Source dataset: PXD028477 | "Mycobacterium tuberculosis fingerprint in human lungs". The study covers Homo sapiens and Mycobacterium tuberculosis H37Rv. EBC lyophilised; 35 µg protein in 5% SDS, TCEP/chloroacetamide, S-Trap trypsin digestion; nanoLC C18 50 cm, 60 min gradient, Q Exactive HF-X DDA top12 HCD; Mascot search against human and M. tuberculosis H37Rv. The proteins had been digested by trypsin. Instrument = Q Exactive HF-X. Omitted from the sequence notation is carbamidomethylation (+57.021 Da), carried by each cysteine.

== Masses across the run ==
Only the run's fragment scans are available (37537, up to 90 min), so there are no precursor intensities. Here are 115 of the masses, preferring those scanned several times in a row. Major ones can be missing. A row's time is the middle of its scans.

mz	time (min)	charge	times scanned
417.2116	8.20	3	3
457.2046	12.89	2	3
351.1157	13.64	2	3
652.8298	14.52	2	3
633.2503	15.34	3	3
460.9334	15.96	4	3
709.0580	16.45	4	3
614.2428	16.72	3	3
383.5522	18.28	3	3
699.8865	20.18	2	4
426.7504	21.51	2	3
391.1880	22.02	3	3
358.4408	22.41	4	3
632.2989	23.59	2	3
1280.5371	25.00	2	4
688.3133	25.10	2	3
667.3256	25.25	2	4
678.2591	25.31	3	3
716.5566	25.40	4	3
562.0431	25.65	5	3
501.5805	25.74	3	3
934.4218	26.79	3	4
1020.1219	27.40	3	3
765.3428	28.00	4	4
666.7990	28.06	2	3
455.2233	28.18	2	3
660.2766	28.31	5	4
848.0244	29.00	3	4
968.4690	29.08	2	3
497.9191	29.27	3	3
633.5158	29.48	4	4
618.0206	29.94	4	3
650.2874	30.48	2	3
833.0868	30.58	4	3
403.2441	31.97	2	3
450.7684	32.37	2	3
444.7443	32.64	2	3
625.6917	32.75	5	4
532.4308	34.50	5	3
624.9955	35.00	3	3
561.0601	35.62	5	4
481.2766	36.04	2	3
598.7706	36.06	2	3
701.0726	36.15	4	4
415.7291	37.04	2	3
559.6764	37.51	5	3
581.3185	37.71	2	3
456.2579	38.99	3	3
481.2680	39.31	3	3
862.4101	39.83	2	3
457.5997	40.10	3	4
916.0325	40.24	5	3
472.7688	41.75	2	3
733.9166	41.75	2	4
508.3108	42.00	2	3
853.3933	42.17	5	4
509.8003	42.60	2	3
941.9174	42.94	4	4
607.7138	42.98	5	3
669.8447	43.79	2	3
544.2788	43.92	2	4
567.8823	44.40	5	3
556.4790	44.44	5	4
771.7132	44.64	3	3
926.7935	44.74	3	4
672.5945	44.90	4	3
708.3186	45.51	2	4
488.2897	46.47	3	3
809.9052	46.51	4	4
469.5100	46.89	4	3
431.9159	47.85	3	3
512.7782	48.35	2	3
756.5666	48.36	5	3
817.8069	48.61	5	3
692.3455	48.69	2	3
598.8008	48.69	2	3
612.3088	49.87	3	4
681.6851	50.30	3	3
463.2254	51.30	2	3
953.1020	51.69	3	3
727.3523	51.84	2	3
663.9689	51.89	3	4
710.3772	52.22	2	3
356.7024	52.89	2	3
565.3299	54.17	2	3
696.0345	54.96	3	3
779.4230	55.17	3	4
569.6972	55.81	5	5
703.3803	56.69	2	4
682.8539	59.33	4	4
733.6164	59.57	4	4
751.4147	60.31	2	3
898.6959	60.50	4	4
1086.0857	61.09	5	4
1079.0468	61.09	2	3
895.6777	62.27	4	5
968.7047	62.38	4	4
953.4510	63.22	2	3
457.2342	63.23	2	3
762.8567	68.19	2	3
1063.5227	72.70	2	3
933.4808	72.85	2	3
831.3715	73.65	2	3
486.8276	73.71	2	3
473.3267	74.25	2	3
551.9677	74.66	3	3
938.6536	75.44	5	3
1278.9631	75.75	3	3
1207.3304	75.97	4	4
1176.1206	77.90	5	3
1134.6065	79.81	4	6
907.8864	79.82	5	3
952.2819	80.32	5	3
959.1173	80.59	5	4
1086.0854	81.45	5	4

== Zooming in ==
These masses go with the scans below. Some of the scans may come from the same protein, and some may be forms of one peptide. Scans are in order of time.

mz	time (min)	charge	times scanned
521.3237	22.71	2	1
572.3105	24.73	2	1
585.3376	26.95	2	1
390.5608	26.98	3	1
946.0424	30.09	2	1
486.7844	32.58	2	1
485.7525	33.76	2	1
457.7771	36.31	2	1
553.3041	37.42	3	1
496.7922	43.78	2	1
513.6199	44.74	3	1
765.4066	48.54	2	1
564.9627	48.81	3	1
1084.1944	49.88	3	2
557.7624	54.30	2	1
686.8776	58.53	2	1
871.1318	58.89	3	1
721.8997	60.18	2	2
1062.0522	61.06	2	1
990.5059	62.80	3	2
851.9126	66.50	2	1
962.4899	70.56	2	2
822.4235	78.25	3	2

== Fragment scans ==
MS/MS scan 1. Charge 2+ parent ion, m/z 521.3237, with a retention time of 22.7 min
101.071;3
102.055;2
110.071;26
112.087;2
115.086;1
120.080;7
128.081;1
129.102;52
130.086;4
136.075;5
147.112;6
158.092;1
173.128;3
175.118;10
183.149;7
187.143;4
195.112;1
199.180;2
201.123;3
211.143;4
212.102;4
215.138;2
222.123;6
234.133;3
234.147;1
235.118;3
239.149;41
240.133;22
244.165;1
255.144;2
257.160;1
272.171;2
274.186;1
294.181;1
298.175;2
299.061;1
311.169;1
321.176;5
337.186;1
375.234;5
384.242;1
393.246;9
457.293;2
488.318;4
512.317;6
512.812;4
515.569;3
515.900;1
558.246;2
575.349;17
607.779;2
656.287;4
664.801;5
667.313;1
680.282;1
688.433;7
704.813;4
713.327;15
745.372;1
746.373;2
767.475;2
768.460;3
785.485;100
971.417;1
Interpreted peaks:
ion	m/z
a1	101.071
R-NH3 immonium	112.087
y1-NH3	158.092
internal-LS-CO	173.128
y1	175.118
internal-PL-CO	183.149
internal-IT-CO	187.143
internal-LS	201.123
internal-PL	211.143
internal-IT	215.138
b2-H2O	239.149
b2-NH3	240.133
b2	257.160
y2	274.186
internal-PLS	298.175
b3-NH3	337.186
y3	375.234
y7-H2O 2+	384.242
y7 2+	393.246
y8 2+	457.293
y4	488.318
prec-H2O 2+	512.317
prec-NH3 2+	512.812
y5	575.349
y6	688.433
y7-H2O	767.475
b7	768.460
y7	785.485
Candidate peptides: {"QKPLSITVR": "high, 99%"}
From: Complement C3 (C3, P01024)

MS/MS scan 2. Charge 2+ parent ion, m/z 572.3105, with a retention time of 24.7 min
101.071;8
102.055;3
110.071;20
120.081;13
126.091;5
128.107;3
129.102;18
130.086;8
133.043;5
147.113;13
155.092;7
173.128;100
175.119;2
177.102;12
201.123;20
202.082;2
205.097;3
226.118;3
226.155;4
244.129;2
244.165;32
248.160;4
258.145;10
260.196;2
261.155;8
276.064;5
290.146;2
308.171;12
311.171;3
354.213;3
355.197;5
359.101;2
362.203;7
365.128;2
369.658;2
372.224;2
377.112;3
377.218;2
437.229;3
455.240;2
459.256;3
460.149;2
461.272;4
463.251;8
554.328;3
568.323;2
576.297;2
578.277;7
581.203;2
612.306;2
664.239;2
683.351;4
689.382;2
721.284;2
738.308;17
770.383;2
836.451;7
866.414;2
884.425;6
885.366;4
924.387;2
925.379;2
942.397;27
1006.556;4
Interpreted peaks:
ion	m/z
H immonium	110.071
F immonium	120.081
K(ac)-NH3 immonium	126.091
y1-H2O	129.102
y1-NH3	130.086
y1	147.113
y2	260.196
b2	308.171
b3-H2O	437.229
b3	455.240
y4	461.272
b4	568.323
y5	576.297
b5	683.351
y6	689.382
b6	770.383
y7	836.451
b7-H2O	866.414
b7	884.425
y8	1006.556
Candidate peptides: {"HK[Acetyl]FLDSNIK": "fairly high, 90%"}
From: Apolipoprotein B-100 (APOB, P04114)

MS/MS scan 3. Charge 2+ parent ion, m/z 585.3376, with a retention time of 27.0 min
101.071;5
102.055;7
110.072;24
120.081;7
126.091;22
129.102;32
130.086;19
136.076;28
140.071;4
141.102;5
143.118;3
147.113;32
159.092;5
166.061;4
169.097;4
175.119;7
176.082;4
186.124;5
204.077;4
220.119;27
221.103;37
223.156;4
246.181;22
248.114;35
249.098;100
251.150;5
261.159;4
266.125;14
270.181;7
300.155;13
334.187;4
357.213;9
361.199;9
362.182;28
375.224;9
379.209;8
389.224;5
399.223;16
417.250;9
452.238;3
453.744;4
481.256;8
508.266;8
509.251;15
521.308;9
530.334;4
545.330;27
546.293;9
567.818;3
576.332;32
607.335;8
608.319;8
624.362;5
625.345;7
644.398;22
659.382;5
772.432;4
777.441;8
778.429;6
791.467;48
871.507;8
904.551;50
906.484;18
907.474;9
Interpreted peaks:
ion	m/z
a1	101.071
E immonium	102.055
H immonium	110.072
F immonium	120.081
K(ac)-NH3 immonium	126.091
y1-H2O	129.102
y1-NH3	130.086
K(ac) immonium	143.118
y1	147.113
internal-HL-CO	223.156
y2	246.181
b2-H2O	248.114
b2-NH3	249.098
internal-HL	251.150
internal-LF	261.159
b2	266.125
internal-VK[Acetyl]	270.181
internal-K[Acetyl]E	300.155
y3-H2O	357.213
b3-H2O	361.199
b3-NH3	362.182
y3	375.224
b3	379.209
b6-H2O 2+	389.224
internal-VK[Acetyl]E	399.223
internal-FVK[Acetyl]	417.250
b7-H2O 2+	453.744
b4-H2O	508.266
b4-NH3	509.251
y8 2+	521.308
internal-LFVK[Acetyl]	530.334
y4	545.330
internal-FVK[Acetyl]E	546.293
prec-H2O 2+	576.332
b5-H2O	607.335
b5-NH3	608.319
b5	625.345
y5	644.398
b6-H2O	777.441
b6-NH3	778.429
y6	791.467
y7	904.551
b7-H2O	906.484
b7-NH3	907.474
Candidate peptides: {"QHLFVK[Acetyl]EVK": "fairly high, 90%"}
From: Apolipoprotein B-100 (APOB, P04114)

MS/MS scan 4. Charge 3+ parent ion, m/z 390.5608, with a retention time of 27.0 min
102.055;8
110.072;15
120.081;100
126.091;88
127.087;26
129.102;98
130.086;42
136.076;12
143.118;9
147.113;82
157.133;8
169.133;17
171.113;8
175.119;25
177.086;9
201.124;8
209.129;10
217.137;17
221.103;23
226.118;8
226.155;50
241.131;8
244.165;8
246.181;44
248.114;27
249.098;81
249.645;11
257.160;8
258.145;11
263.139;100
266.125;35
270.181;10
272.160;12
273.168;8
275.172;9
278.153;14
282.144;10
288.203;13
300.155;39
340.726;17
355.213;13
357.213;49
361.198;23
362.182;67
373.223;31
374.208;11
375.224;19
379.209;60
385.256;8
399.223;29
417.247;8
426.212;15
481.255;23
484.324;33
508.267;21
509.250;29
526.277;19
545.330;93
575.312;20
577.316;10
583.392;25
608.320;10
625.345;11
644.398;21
Same neutral mass as scan 3, at another charge and at about the same time. The peaks in common include scan 3's b2, b3, b5, y1, y2, y3, y4 and y5.
Interpreted peaks:
ion	m/z
E immonium	102.055
H immonium	110.072
F immonium	120.081
K(ac)-NH3 immonium	126.091
y1-H2O	129.102
y1-NH3	130.086
K(ac) immonium	143.118
y1	147.113
y2	246.181
b2-H2O	248.114
b2-NH3	249.098
b2	266.125
internal-VK[Acetyl]	270.181
internal-K[Acetyl]E-CO	272.160
y4 2+	273.168
internal-K[Acetyl]E-H2O	282.144
internal-K[Acetyl]E	300.155
y3-H2O	357.213
b3-H2O	361.198
b3-NH3	362.182
y3	375.224
b3	379.209
internal-VK[Acetyl]E	399.223
internal-FVK[Acetyl]	417.247
b4-H2O	508.267
b4-NH3	509.250
b4	526.277
y4	545.330
b5-NH3	608.320
b5	625.345
y5	644.398
Candidate peptides: {"QHLFVK[Acetyl]EVK": "fairly high, 90%"}
From: Apolipoprotein B-100 (APOB, P04114)

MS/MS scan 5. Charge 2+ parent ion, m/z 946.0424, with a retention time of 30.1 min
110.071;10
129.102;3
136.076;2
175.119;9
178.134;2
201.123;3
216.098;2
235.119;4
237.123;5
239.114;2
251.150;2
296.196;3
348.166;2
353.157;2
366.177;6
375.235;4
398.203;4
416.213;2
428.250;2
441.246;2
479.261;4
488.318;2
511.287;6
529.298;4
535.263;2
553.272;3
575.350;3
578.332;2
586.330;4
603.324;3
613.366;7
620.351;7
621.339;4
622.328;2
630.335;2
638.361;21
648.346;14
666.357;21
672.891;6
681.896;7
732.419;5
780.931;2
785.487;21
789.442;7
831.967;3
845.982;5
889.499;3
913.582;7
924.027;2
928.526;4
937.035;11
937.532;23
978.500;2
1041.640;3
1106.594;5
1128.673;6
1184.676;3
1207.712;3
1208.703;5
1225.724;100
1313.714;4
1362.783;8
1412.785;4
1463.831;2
Against scan 1, this peptide measures about 849.44 Da heavier. Shared peaks include that scan's y1, y3, y4, y5 and y7. Moved by the same mass: scan 1's b2 to 1106.594 (b10 here).
Interpreted peaks:
ion	m/z
H immonium	110.071
y1	175.119
b2	201.123
internal-NT	216.098
internal-HP	235.119
internal-TH	239.114
b3-H2O	296.196
internal-NTH	353.157
y3	375.235
internal-SINT	416.213
b4	428.250
internal-PSQK	441.246
y4	488.318
b5-H2O	511.287
b5	529.298
y5	575.350
y11 2+	613.366
a6	638.361
b6-H2O	648.346
b6	666.357
y12-H2O 2+	672.891
y12 2+	681.896
y13 2+	732.419
y14-NH3 2+	780.931
y7	785.487
y14 2+	789.442
y15 2+	845.982
y16 2+	889.499
y8	913.582
prec-H2O 2+	937.035
prec-NH3 2+	937.532
b9	978.500
y9	1041.640
b10	1106.594
y10	1128.673
y11-H2O	1207.712
y11-NH3	1208.703
y11	1225.724
y12	1362.783
y13	1463.831
Candidate peptides: {"LSINTHPSQKPLSITVR": "high, 99%"}
From: Complement C3 (C3, P01024)

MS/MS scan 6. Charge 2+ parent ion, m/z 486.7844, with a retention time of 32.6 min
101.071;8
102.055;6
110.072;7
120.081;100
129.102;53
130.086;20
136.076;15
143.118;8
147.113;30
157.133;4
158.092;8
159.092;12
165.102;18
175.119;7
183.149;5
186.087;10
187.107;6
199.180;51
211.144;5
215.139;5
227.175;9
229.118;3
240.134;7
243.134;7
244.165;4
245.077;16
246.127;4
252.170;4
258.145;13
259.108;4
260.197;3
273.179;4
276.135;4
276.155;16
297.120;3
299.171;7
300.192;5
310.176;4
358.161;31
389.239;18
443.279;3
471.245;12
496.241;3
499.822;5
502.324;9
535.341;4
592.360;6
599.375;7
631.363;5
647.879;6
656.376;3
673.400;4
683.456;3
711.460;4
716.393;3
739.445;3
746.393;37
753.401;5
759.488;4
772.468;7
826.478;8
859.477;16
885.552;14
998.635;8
Interpreted peaks:
ion	m/z
E immonium	102.055
y1-H2O	129.102
y1-NH3	130.086
y1	147.113
a2	199.180
b2	227.175
y2-H2O	258.145
y2	276.155
internal-IDE	358.161
y3	389.239
b4	471.245
y4	502.324
y5	631.363
y6	746.393
y7	859.477
Candidate peptides: {"IIDEIIEK": "high, 99%"}
From: Apolipoprotein B-100 (APOB, P04114)

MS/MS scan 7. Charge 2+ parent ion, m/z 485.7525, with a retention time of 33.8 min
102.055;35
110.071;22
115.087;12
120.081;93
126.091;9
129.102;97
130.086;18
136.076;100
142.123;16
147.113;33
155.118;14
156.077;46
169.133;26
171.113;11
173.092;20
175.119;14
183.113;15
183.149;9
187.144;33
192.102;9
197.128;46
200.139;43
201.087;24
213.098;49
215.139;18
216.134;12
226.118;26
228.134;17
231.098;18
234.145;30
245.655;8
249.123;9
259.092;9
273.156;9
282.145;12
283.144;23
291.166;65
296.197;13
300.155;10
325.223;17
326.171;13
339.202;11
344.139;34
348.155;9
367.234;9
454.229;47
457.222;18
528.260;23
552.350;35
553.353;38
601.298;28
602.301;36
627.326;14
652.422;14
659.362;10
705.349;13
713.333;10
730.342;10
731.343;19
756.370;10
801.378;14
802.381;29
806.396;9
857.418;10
Interpreted peaks:
ion	m/z
E immonium	102.055
H immonium	110.071
y1	156.077
a2	187.144
b2-H2O	197.128
y2	213.098
b2	215.139
internal-EVA-H2O	282.145
internal-EVA	300.155
b3-H2O	326.171
y3	344.139
y4	457.222
y5	528.260
y6	627.326
y7	756.370
y8	857.418
Candidate peptides: {"ITEVALMGH": "high, 99%"}
From: Apolipoprotein B-100 (APOB, P04114)

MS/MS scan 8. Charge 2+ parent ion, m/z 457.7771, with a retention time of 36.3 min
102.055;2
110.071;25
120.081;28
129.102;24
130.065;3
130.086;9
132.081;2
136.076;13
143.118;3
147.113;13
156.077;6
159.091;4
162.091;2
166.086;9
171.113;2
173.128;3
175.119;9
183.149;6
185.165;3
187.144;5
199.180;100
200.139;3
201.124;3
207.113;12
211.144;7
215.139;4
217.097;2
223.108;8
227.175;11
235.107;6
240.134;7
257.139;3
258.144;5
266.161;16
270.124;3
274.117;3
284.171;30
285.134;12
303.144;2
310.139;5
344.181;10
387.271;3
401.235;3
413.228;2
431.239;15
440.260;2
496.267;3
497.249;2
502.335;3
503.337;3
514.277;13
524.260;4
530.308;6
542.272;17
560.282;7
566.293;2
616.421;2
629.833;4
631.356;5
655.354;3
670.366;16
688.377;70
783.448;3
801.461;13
Interpreted peaks:
ion	m/z
H immonium	110.071
F immonium	120.081
y1-H2O	129.102
y1-NH3	130.086
internal-IG-CO	143.118
y1	147.113
internal-IG	171.113
internal-TV-CO	173.128
a2	199.180
internal-TV	201.124
b2	227.175
internal-GTV-H2O	240.134
internal-FH-CO	257.139
internal-GTV	258.144
y2-H2O	266.161
y2	284.171
internal-FH	285.134
y7 2+	401.235
y3-H2O	413.228
y3	431.239
y4	530.308
y5	631.356
y6-H2O	670.366
y6	688.377
y7-H2O	783.448
y7	801.461
Candidate peptides: {"LIGTVFHK": "high, 99%"}
From: Serum paraoxonase/arylesterase 1 (PON1, P27169) (or a close relative)

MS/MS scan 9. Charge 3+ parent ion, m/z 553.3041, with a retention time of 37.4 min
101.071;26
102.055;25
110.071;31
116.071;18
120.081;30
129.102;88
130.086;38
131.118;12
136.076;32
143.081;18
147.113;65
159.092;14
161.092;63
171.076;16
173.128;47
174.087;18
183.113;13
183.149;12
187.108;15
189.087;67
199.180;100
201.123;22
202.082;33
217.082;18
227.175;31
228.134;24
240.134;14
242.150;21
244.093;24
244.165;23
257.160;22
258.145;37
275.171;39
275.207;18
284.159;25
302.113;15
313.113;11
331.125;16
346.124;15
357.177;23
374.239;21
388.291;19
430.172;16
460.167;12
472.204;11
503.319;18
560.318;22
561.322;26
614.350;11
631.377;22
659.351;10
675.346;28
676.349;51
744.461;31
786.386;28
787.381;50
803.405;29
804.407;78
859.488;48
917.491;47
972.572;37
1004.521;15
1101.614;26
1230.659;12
Interpreted peaks:
ion	m/z
Q immonium	101.071
E immonium	102.055
y1-H2O	129.102
y1-NH3	130.086
y1	147.113
a2	199.180
b2	227.175
y2	275.207
internal-NSE-H2O	313.113
internal-NSE	331.125
internal-SEE	346.124
internal-DIQ	357.177
y3	388.291
internal-NSEE	460.167
internal-DIQD	472.204
y4	503.319
y5-NH3	614.350
y5	631.377
y11 2+	659.351
y6	744.461
y7	859.488
y8	972.572
y9	1101.614
y10	1230.659
Candidate peptides: {"ILNSEELDIQDLKK": "high, 99%"}
From: Apolipoprotein B-100 (APOB, P04114)

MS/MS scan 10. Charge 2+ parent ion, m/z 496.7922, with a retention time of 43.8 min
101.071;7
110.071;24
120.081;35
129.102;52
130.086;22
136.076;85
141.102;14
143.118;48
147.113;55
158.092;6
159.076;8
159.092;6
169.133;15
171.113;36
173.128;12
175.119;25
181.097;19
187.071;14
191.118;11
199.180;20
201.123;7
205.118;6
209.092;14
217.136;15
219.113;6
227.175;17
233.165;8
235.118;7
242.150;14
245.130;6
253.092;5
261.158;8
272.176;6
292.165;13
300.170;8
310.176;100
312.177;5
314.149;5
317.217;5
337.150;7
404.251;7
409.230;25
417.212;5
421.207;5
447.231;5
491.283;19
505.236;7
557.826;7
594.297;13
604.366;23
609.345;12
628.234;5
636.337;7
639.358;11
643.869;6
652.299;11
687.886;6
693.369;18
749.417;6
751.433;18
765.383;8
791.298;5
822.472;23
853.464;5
Interpreted peaks:
ion	m/z
F immonium	120.081
y1-H2O	129.102
y1-NH3	130.086
a2	143.118
y1	147.113
b2	171.113
b3	242.150
y3	317.217
y4	404.251
y5	491.283
y6	604.366
y7	751.433
y8	822.472
Candidate peptides: {"GLAFISSGLK": "high, 99%"}
From: Serum paraoxonase/arylesterase 1 (PON1, P27169) (or a close relative)

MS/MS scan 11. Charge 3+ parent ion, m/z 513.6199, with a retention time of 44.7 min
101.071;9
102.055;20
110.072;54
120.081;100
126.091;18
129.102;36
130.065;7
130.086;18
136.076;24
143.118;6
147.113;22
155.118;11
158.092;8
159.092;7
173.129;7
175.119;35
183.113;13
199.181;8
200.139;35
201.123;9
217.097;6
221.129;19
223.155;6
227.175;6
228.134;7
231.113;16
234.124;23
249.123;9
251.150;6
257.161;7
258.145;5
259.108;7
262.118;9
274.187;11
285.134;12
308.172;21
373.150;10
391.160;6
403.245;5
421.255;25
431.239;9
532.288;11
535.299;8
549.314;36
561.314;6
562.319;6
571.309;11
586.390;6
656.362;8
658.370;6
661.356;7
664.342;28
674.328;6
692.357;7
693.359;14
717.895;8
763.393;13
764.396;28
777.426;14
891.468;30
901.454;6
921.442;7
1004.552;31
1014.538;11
Interpreted peaks:
ion	m/z
Q immonium	101.071
H immonium	110.072
F immonium	120.081
K(ac)-NH3 immonium	126.091
K(ac) immonium	143.118
y1-NH3	158.092
y1	175.119
a2	200.139
internal-HI-CO	223.155
b2	228.134
internal-HI	251.150
y2-NH3	257.161
y2	274.187
internal-K[Acetyl]H	308.172
internal-DQF	391.160
y3-H2O	403.245
y3	421.255
y4-NH3	532.288
b4	535.299
y4	549.314
y9 2+	571.309
y10 2+	656.362
y5	664.342
y6	777.426
y7	891.468
y8	1004.552
Candidate peptides: {"NLK[Acetyl]HINIDQFVR": "fairly high, 90%"}
From: Apolipoprotein B-100 (APOB, P04114)

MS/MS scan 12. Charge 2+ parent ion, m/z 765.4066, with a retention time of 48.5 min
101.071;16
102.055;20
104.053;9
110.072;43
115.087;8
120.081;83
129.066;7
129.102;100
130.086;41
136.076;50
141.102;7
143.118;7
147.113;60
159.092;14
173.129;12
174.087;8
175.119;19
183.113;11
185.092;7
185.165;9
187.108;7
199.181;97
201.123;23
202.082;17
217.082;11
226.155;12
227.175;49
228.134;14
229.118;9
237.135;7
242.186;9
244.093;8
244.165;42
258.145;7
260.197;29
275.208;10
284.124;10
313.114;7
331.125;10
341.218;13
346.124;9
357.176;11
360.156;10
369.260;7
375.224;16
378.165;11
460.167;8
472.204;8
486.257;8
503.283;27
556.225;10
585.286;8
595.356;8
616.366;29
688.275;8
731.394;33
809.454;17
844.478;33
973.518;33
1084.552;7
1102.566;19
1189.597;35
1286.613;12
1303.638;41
Against scan 9, the neutral mass is about 128.09 Da lighter. Recurring here: that scan's b2 and y1. Shifted by that mass: scan 9's y3 to 260.197 (y2 here), y4 to 375.224 (y3 here), y5 to 503.283 (y4 here), y6 to 616.366 (y5 here), y7 to 731.394 (y6 here).
Interpreted peaks:
ion	m/z
Q immonium	101.071
E immonium	102.055
y1-H2O	129.102
y1-NH3	130.086
y1	147.113
internal-NS-CO	174.087
a2	199.181
internal-LD-CO	201.123
internal-NS	202.082
internal-SE	217.082
b2	227.175
internal-LN	228.134
internal-LD	229.118
y2-H2O	242.186
internal-QD	244.093
y2	260.197
internal-NSE-H2O	313.114
internal-NSE	331.125
b3	341.218
internal-SEE	346.124
internal-DIQ	357.176
y3	375.224
internal-NSEE	460.167
internal-DIQD	472.204
y4-NH3	486.257
y4	503.283
y5	616.366
y6	731.394
y7	844.478
y8	973.518
y9-H2O	1084.552
y9	1102.566
y10	1189.597
y11-NH3	1286.613
y11	1303.638
Candidate peptides: {"ILNSEELDIQDLK": "high, 99%"}
From: Apolipoprotein B-100 (APOB, P04114)

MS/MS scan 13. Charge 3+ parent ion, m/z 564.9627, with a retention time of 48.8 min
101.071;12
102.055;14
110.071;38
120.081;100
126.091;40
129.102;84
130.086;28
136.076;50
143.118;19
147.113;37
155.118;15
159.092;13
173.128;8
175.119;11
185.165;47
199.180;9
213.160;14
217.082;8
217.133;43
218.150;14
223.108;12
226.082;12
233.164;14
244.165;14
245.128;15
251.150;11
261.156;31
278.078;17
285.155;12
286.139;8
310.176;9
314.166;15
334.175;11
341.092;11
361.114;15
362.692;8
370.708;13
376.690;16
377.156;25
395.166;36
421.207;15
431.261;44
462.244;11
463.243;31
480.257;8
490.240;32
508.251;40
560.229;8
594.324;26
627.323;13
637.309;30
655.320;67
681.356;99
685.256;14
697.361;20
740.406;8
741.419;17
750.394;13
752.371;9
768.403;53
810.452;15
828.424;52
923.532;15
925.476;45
Interpreted peaks:
ion	m/z
Q immonium	101.071
a1	102.055
H immonium	110.071
F immonium	120.081
K(ac)-NH3 immonium	126.091
y1-H2O	129.102
y1-NH3	130.086
Y immonium	136.076
K(ac) immonium	143.118
y1	147.113
internal-PF-CO	217.133
internal-PF	245.128
internal-HL	251.150
y2	261.156
internal-K[Acetyl]N	285.155
internal-YK[Acetyl]	334.175
b3-H2O	377.156
b3	395.166
internal-SYK[Acetyl]	421.207
y3	431.261
y7 2+	463.243
a4	480.257
b4-H2O	490.240
b4	508.251
y4	594.324
a5	627.323
b5-H2O	637.309
b5	655.320
y5	681.356
a6	740.406
b6-H2O	750.394
b6	768.403
y6	828.424
y7	925.476
Candidate peptides: {"EQHLFLPFSYK[Acetyl]NK": "fairly high, 90%"}
From: Apolipoprotein B-100 (APOB, P04114)

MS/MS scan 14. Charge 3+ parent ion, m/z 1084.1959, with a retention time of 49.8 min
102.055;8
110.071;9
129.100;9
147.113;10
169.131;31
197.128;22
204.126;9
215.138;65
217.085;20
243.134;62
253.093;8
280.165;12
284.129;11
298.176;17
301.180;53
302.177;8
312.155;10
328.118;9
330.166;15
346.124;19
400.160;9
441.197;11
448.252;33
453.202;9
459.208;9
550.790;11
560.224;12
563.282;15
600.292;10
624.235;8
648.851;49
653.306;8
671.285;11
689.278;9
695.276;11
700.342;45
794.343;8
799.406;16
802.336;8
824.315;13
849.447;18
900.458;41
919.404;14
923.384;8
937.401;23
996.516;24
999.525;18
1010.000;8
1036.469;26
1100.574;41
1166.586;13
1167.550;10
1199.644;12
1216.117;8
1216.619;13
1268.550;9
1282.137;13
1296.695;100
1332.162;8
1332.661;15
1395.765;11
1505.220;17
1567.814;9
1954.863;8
Interpreted peaks:
ion	m/z
E immonium	102.055
H immonium	110.071
y1	147.113
internal-VP	197.128
a2	215.138
b2	243.134
internal-HD	253.093
internal-PVT-H2O	280.165
internal-PVT	298.176
b3-H2O	312.155
b3	330.166
internal-ESE	346.124
internal-HDF	400.160
b4-H2O	441.197
y4	448.252
b4	459.208
y10 2+	550.790
y5	563.282
y12 2+	648.851
b6-H2O	671.285
y6	700.342
y7	799.406
b7-H2O	802.336
y8	900.458
b8	919.404
y9	999.525
y19 2+	1010.000
y10	1100.574
y22 2+	1166.586
b22-NH3 2+	1167.550
y11	1199.644
y23 2+	1216.117
y23 2+ 13C	1216.619
y12	1296.695
y25 2+	1332.162
y25 2+ 13C	1332.661
y13	1395.765
y15	1567.814
b18	1954.863
Candidate peptides: {"LESEETMVLEAHDAQGDVPVTVTVHDFPGK": "high, 99%"}
From: Complement C3 (C3, P01024)

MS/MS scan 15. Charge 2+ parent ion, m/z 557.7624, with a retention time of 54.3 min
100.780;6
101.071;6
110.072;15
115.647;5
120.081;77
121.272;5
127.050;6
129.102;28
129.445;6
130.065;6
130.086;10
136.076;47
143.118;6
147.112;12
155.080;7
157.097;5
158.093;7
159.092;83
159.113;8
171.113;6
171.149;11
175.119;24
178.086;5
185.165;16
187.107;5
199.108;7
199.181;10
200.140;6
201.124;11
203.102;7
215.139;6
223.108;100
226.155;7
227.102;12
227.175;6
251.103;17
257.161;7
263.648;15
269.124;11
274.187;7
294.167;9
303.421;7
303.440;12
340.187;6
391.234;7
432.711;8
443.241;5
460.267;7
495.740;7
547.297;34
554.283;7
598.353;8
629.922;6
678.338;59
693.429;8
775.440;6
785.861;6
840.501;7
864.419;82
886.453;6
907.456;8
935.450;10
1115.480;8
Interpreted peaks:
ion	m/z
Y immonium	136.076
y1-NH3	158.093
W immonium	159.092
y1	175.119
a2	223.108
b2	251.103
y2-NH3	257.161
y2	274.187
y6 2+	432.711
y3-NH3	443.241
y3	460.267
y4	547.297
y5	678.338
y6	864.419
Candidate peptides: {"SYWMSWVR": "high, 99%"}
From: Immunoglobulin heavy variable 3-7 (IGHV3-7, P01780)

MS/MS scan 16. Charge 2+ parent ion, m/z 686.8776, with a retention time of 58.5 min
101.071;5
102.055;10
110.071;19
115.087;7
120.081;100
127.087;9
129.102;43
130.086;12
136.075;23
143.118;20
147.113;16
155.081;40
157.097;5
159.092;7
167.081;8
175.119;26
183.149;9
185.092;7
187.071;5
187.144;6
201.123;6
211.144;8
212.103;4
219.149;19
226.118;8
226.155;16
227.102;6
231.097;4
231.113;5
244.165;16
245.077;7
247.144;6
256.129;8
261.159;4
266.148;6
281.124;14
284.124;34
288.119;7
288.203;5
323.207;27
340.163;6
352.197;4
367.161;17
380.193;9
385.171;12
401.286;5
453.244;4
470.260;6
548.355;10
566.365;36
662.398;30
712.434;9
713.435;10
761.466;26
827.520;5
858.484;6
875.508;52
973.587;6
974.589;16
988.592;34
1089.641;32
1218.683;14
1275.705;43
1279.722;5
Interpreted peaks:
ion	m/z
E immonium	102.055
F immonium	120.081
a2	127.087
b2	155.081
y1	175.119
internal-GE	187.071
internal-ET	231.097
a3	256.129
internal-FL	261.159
b3	284.124
internal-GET	288.119
y2	288.203
b4-H2O	367.161
b4	385.171
y3	401.286
y4	548.355
y5	662.398
y6	761.466
y7-NH3	858.484
y7	875.508
y8	988.592
y9	1089.641
y10	1218.683
y11	1275.705
Candidate peptides: {"PGETLNVNFLLR": "fairly high, 90%"}
From: Complement C3 (C3, P01024)

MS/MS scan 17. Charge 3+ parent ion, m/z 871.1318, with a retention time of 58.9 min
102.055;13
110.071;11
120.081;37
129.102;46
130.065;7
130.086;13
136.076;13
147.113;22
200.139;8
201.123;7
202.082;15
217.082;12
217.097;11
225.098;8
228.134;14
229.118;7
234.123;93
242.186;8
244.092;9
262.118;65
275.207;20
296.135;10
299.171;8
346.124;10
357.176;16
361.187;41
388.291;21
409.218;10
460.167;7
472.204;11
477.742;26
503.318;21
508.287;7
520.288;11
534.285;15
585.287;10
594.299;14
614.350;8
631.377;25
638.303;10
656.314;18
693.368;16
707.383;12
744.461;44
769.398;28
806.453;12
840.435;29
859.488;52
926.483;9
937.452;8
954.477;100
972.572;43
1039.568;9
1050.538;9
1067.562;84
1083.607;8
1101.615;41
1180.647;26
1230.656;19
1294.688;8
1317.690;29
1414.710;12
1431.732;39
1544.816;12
Compared with scan 9, the neutral mass is about 953.48 Da heavier. Recurring here: that scan's y3, y4, y5, y6, y7, y8, y9 and y10. Moved by the same mass: scan 9's b2 to 1180.647 (b11 here).
Interpreted peaks:
ion	m/z
E immonium	102.055
H immonium	110.071
F immonium	120.081
y1-H2O	129.102
y1-NH3	130.086
y1	147.113
internal-NI-CO	200.139
internal-LD-CO	201.123
internal-NS	202.082
internal-SE	217.082
internal-SH	225.098
internal-NI	228.134
internal-LD	229.118
a2	234.123
internal-LK	242.186
internal-QD	244.092
b2	262.118
y2	275.207
internal-ASH	296.135
internal-IAN	299.171
internal-SEE	346.124
internal-DIQ	357.176
b3	361.187
y3	388.291
internal-ASHI	409.218
internal-NSEE	460.167
internal-DIQD	472.204
b9 2+	477.742
y4	503.318
b10 2+	534.285
y5-NH3	614.350
y5	631.377
b6-H2O	638.303
b6	656.314
y6	744.461
b7	769.398
b8	840.435
y7	859.488
a9	926.483
b9-NH3	937.452
b9	954.477
y8	972.572
a10	1039.568
b10-NH3	1050.538
b10	1067.562
y9-H2O	1083.607
y9	1101.615
b11	1180.647
y10	1230.656
b12	1294.688
y11	1317.690
y12-NH3	1414.710
y12	1431.732
y13	1544.816
Candidate peptides: {"NFVASHIANILNSEELDIQDLKK": "high, 99%"}
From: Apolipoprotein B-100 (APOB, P04114)

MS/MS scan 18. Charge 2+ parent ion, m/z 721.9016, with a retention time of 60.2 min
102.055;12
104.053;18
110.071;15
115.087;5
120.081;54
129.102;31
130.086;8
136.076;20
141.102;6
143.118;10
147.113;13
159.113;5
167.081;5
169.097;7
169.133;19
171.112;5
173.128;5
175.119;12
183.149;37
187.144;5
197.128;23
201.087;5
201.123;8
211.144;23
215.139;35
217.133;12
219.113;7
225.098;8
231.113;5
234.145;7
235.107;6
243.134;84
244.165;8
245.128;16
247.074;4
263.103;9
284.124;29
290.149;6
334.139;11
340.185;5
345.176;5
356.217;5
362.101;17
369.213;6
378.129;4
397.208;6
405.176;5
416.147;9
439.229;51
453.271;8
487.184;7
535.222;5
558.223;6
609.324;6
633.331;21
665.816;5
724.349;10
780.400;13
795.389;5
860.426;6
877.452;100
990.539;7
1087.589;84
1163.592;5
Interpreted peaks:
ion	m/z
E immonium	102.055
F immonium	120.081
K(ac) immonium	143.118
y1	175.119
internal-IP-CO	183.149
internal-IP	211.144
a2	215.139
internal-PF-CO	217.133
b2	243.134
internal-PF	245.128
internal-EIP	340.185
internal-K[Acetyl]SS	345.176
b3	356.217
y8 2+	439.229
b4	453.271
y6	633.331
y7	780.400
y8-NH3	860.426
y8	877.452
y9	990.539
y10	1087.589
Candidate peptides: {"IEIPLPFGGK[Acetyl]SSR": "fairly high, 85%"}
From: Apolipoprotein B-100 (APOB, P04114)

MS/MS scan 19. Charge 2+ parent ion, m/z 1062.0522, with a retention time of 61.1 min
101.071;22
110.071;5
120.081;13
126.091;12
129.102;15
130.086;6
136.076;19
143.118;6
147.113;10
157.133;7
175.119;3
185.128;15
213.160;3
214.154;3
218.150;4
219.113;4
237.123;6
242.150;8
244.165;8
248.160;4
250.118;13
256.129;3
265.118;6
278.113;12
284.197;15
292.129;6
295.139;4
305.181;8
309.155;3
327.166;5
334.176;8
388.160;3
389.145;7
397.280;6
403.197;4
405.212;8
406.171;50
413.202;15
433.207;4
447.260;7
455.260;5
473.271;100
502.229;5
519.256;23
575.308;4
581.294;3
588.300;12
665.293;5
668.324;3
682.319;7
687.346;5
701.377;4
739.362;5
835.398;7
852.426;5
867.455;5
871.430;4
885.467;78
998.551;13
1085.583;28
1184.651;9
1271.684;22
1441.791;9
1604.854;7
Interpreted peaks:
ion	m/z
Q immonium	101.071
K(ac)-NH3 immonium	126.091
y1-H2O	129.102
y1-NH3	130.086
Y immonium	136.076
K(ac) immonium	143.118
y1	147.113
internal-QL-CO	214.154
y2	218.150
internal-QL	242.150
a2	250.118
internal-PAS	256.129
b2	278.113
internal-YQ	292.129
y3	305.181
internal-PASA	327.166
internal-YK[Acetyl]	334.176
b3-H2O	388.160
b3-NH3	389.145
internal-YQL	405.212
b3	406.171
internal-PSLD	413.202
internal-LYK[Acetyl]	447.260
y5-H2O	455.260
y5	473.271
b4-NH3	502.229
b4	519.256
internal-PSLDPA	581.294
y6	588.300
b5-NH3	665.293
b5	682.319
y7	701.377
b6-NH3	835.398
b6	852.426
y9-H2O	867.455
y9	885.467
y10	998.551
y11	1085.583
y12	1184.651
y13	1271.684
y14	1441.791
y15	1604.854
Candidate peptides: {"NYQLYK[Acetyl]SVSLPSLDPASAK": "fairly high, 90%"}
From: Apolipoprotein B-100 (APOB, P04114)

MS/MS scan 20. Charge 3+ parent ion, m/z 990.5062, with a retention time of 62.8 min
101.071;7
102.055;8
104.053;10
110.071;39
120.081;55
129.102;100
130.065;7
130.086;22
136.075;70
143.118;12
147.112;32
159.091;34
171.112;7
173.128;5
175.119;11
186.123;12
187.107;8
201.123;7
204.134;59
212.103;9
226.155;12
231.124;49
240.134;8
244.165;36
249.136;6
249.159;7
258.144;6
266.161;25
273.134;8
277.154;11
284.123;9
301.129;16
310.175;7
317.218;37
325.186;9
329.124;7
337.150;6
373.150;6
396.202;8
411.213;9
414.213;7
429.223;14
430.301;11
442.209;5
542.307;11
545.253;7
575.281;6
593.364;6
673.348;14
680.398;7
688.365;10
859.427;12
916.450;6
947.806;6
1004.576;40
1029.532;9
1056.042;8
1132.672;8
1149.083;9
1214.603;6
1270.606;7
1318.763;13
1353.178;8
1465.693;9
Interpreted peaks:
ion	m/z
E immonium	102.055
M immonium	104.053
H immonium	110.071
F immonium	120.081
y1-H2O	129.102
y1-NH3	130.086
Y immonium	136.075
internal-GL-CO	143.118
y1	147.112
W immonium	159.091
internal-GL	171.112
internal-LS-CO	173.128
y2-H2O	186.123
y2-NH3	187.107
internal-LS	201.123
y2	204.134
internal-PN	212.103
internal-KP	226.155
internal-EK-H2O	240.134
b2-NH3	249.136
internal-YL-CO	249.159
internal-EK	258.144
b2	266.161
internal-HY-CO	273.134
internal-YL	277.154
internal-HY	301.129
y3	317.218
internal-PNL	325.186
internal-WGE	373.150
b3-H2O	411.213
internal-HYL	414.213
b3	429.223
y4	430.301
b4	542.307
internal-HYLM	545.253
internal-PNLSY	575.281
y5	593.364
b5	673.348
y6	680.398
internal-PNLSYI	688.365
b6	859.427
b7	916.450
y24 3+	947.806
y9	1004.576
b8	1029.532
y19 2+	1056.042
y10	1132.672
y20 2+	1149.083
y21 2+	1214.603
b21 2+	1270.606
b12	1465.693
Candidate peptides: {"KHYLMWGLSSDFWGEKPNLSYIIGK": "high, 99%"}
From: Complement C3 (C3, P01024)

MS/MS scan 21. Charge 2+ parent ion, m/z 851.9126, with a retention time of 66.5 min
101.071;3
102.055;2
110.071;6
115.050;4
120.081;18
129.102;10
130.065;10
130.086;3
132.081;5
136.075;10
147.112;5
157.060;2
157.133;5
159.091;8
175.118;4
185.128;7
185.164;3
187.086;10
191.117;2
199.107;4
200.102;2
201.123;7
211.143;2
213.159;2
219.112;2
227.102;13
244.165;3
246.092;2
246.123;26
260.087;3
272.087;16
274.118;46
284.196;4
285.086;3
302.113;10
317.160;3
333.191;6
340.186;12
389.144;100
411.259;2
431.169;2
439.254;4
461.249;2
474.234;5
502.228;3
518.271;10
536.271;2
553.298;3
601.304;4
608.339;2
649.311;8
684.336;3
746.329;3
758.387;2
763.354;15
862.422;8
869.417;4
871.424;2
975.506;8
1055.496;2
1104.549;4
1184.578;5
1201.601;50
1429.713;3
Interpreted peaks:
ion	m/z
Q immonium	101.071
E immonium	102.055
y1-H2O	129.102
y1-NH3	130.086
y1	147.112
W immonium	159.091
internal-LV-CO	185.164
internal-PE-CO	199.107
internal-IP	211.143
internal-LV	213.159
internal-PE	227.102
internal-NM	246.092
a2	246.123
b2	274.118
internal-WD	302.113
y2	333.191
internal-IPE	340.186
b3	389.144
internal-NMGQ	431.169
internal-PELV	439.254
y3	461.249
a4	474.234
b4	502.228
y4	518.271
internal-PELVN	553.298
y10 2+	601.304
y5	649.311
internal-PELVNM	684.336
y6-NH3	746.329
y6	763.354
y7	862.422
y8	975.506
y9	1104.549
y10-NH3	1184.578
y10	1201.601
y12	1429.713
Candidate peptides: {"SWDIPELVNMGQWK": "high, 99%"}
From: Complement C3 (C3, P01024)

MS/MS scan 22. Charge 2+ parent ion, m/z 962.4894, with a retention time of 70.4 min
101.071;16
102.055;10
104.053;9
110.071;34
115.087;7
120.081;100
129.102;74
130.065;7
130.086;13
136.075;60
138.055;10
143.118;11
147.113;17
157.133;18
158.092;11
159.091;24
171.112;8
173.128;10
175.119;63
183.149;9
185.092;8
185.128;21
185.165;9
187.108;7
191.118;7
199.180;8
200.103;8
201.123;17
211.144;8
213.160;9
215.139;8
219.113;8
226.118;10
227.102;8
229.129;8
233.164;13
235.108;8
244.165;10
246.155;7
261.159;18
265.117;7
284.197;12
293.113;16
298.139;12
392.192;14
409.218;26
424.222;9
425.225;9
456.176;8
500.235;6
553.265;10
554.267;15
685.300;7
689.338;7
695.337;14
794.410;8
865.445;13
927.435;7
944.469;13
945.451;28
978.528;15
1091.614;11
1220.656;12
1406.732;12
Interpreted peaks:
ion	m/z
E immonium	102.055
M immonium	104.053
y1-H2O	129.102
y1-NH3	130.086
y1	147.113
W immonium	159.091
b3-H2O	298.139
y8-H2O 2+	424.222
b5-H2O	500.235
y6	695.337
y7	794.410
y8	865.445
y9	978.528
y10	1091.614
y11	1220.656
y12	1406.732
Candidate peptides: {"DSITTWEILAVSMSDKK": "high, 99%"}
From: Complement C3 (C3, P01024)

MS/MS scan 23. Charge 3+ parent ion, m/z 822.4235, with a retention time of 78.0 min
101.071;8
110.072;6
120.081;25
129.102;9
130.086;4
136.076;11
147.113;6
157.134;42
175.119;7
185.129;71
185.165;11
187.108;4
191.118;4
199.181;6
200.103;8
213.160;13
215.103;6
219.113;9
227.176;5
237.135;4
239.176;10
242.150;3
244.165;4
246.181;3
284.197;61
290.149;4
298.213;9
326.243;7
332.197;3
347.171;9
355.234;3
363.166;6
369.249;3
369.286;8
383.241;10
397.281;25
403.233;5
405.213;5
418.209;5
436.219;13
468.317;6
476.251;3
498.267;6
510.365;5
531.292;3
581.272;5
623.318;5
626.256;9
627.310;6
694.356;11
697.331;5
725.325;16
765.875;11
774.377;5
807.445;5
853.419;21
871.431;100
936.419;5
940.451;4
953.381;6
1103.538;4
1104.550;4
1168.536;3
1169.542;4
Interpreted peaks: none made
Candidate peptides: no confident match

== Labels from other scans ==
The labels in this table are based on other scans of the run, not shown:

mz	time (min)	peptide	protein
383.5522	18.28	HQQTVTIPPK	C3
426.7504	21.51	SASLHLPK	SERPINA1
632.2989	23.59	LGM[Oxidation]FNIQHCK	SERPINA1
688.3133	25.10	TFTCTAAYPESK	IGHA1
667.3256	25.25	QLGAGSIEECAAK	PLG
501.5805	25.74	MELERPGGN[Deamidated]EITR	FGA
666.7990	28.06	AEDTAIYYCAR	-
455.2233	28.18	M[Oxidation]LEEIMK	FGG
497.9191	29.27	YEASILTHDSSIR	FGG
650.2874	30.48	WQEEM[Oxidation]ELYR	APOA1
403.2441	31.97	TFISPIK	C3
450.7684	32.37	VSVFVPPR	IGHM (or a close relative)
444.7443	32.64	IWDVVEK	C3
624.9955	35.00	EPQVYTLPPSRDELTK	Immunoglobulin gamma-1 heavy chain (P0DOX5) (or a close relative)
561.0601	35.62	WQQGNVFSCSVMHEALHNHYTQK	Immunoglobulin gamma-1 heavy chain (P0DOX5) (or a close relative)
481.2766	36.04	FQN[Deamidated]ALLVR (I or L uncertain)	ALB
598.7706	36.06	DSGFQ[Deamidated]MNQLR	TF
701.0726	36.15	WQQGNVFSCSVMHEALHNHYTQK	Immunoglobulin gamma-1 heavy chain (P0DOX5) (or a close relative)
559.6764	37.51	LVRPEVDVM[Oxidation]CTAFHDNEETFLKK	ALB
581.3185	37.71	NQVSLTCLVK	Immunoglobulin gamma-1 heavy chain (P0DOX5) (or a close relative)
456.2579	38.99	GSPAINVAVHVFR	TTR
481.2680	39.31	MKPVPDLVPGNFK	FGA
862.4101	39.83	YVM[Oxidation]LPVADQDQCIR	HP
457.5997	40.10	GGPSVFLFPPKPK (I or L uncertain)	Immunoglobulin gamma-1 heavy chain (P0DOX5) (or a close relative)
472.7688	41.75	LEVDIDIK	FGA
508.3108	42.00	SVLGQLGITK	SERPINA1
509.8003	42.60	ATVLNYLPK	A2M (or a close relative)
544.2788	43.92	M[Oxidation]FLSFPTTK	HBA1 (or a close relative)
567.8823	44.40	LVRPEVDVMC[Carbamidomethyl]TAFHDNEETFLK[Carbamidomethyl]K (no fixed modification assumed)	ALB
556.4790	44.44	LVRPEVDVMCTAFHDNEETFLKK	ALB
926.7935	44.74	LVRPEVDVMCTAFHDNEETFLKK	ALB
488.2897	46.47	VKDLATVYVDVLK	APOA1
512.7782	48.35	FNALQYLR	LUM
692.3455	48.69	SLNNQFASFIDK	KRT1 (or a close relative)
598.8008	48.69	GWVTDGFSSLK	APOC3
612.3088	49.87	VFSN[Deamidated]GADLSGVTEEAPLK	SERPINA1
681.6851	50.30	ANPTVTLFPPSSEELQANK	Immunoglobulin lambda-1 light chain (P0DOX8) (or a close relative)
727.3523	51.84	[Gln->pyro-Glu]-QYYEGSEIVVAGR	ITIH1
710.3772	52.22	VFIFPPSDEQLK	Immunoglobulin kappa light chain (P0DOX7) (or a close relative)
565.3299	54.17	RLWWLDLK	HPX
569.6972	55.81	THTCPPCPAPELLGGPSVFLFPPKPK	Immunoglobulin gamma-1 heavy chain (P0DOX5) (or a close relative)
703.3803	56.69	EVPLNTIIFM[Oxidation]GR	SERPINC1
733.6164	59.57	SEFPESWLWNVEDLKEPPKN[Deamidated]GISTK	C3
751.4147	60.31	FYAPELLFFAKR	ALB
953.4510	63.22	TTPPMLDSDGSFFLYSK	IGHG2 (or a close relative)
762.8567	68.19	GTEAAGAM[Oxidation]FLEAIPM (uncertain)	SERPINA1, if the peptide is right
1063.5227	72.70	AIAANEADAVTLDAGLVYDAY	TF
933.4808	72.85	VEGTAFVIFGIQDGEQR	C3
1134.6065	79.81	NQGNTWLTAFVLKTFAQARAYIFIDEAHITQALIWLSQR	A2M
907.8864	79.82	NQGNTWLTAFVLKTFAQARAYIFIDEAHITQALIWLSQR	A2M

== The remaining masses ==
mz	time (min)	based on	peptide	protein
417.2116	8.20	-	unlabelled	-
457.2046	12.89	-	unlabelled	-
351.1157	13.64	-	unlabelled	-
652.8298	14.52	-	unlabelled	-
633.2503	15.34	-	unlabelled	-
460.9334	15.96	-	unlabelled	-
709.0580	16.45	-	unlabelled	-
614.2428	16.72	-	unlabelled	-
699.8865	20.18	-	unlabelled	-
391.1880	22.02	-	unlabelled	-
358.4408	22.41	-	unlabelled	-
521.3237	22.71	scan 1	QKPLSITVR	C3
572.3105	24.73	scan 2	HK[Acetyl]FLDSNIK	APOB
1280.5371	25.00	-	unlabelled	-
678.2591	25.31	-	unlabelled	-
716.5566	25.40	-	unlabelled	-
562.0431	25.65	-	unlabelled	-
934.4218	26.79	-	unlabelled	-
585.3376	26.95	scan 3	QHLFVK[Acetyl]EVK	APOB
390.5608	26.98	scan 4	QHLFVK[Acetyl]EVK	APOB
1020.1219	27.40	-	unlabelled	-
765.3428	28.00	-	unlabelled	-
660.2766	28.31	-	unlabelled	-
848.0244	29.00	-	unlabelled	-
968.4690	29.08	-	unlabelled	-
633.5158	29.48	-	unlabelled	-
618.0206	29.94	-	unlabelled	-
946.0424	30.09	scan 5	LSINTHPSQKPLSITVR	C3
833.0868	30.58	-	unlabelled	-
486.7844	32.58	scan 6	IIDEIIEK	APOB
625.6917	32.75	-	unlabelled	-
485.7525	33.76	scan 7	ITEVALMGH	APOB
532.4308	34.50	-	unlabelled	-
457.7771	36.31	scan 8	LIGTVFHK	PON1 (or a close relative)
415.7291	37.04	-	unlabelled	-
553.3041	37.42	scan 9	ILNSEELDIQDLKK	APOB
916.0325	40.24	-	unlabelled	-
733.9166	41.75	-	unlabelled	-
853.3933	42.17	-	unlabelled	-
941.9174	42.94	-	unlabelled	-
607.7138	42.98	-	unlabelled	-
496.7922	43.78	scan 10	GLAFISSGLK	PON1 (or a close relative)
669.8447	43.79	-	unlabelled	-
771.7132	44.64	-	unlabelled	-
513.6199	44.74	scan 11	NLK[Acetyl]HINIDQFVR	APOB
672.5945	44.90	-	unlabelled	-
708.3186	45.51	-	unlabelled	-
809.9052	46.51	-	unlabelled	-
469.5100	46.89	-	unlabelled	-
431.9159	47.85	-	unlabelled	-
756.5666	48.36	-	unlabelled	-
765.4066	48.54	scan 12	ILNSEELDIQDLK	APOB
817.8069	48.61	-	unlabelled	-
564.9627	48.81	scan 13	EQHLFLPFSYK[Acetyl]NK	APOB
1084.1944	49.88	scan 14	LESEETMVLEAHDAQGDVPVTVTVHDFPGK	C3
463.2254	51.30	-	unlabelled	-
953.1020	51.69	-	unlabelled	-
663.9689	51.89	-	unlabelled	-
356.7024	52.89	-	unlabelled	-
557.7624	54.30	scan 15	SYWMSWVR	IGHV3-7
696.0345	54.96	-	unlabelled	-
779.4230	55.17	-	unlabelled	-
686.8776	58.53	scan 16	PGETLNVNFLLR	C3
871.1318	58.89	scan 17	NFVASHIANILNSEELDIQDLKK	APOB
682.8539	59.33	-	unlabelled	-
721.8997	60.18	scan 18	IEIPLPFGGK[Acetyl]SSR	APOB
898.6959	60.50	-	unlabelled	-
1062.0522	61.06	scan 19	NYQLYK[Acetyl]SVSLPSLDPASAK	APOB
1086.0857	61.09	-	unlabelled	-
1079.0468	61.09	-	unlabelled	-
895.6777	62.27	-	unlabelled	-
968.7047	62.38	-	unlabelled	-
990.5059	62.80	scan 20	KHYLMWGLSSDFWGEKPNLSYIIGK	C3
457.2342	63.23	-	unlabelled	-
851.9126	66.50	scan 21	SWDIPELVNMGQWK	C3
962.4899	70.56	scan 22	DSITTWEILAVSMSDKK	C3
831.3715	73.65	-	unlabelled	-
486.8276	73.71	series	likely an ethoxylated polymer, one of a series 44.026 Da apart in neutral mass	-
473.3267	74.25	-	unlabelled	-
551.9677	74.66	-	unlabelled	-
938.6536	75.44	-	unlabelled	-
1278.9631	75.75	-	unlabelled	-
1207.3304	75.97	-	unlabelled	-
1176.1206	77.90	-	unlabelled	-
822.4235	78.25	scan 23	unlabelled	-
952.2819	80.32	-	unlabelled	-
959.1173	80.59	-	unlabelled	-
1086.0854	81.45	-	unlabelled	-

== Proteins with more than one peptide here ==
- Scans 1, 5, 14, 16, 20, 21 and 22: 7 peptides of Complement C3 (C3, P01024). These scans cover residues 36-65, 192-205, 409-425, 467-478, 797-813 and 1600-1624 of its 1663 residues.
- Scans 2, 3, 4, 6, 7, 9, 11, 12, 13, 17, 18 and 19: 11 peptides of Apolipoprotein B-100 (APOB, P04114). These scans cover residues 263-275, 591-613, 636-654, 1101-1109, 1296-1308, 1428-1436, 1477-1485, 2098-2109 and 2201-2208 of its 4563 residues.
- Scans 8 and 10: 2 peptides of Serum paraoxonase/arylesterase 1 (PON1, P27169). These scans cover residues 61-70 and 342-349 of its 355 residues. Each could also come from a close relative.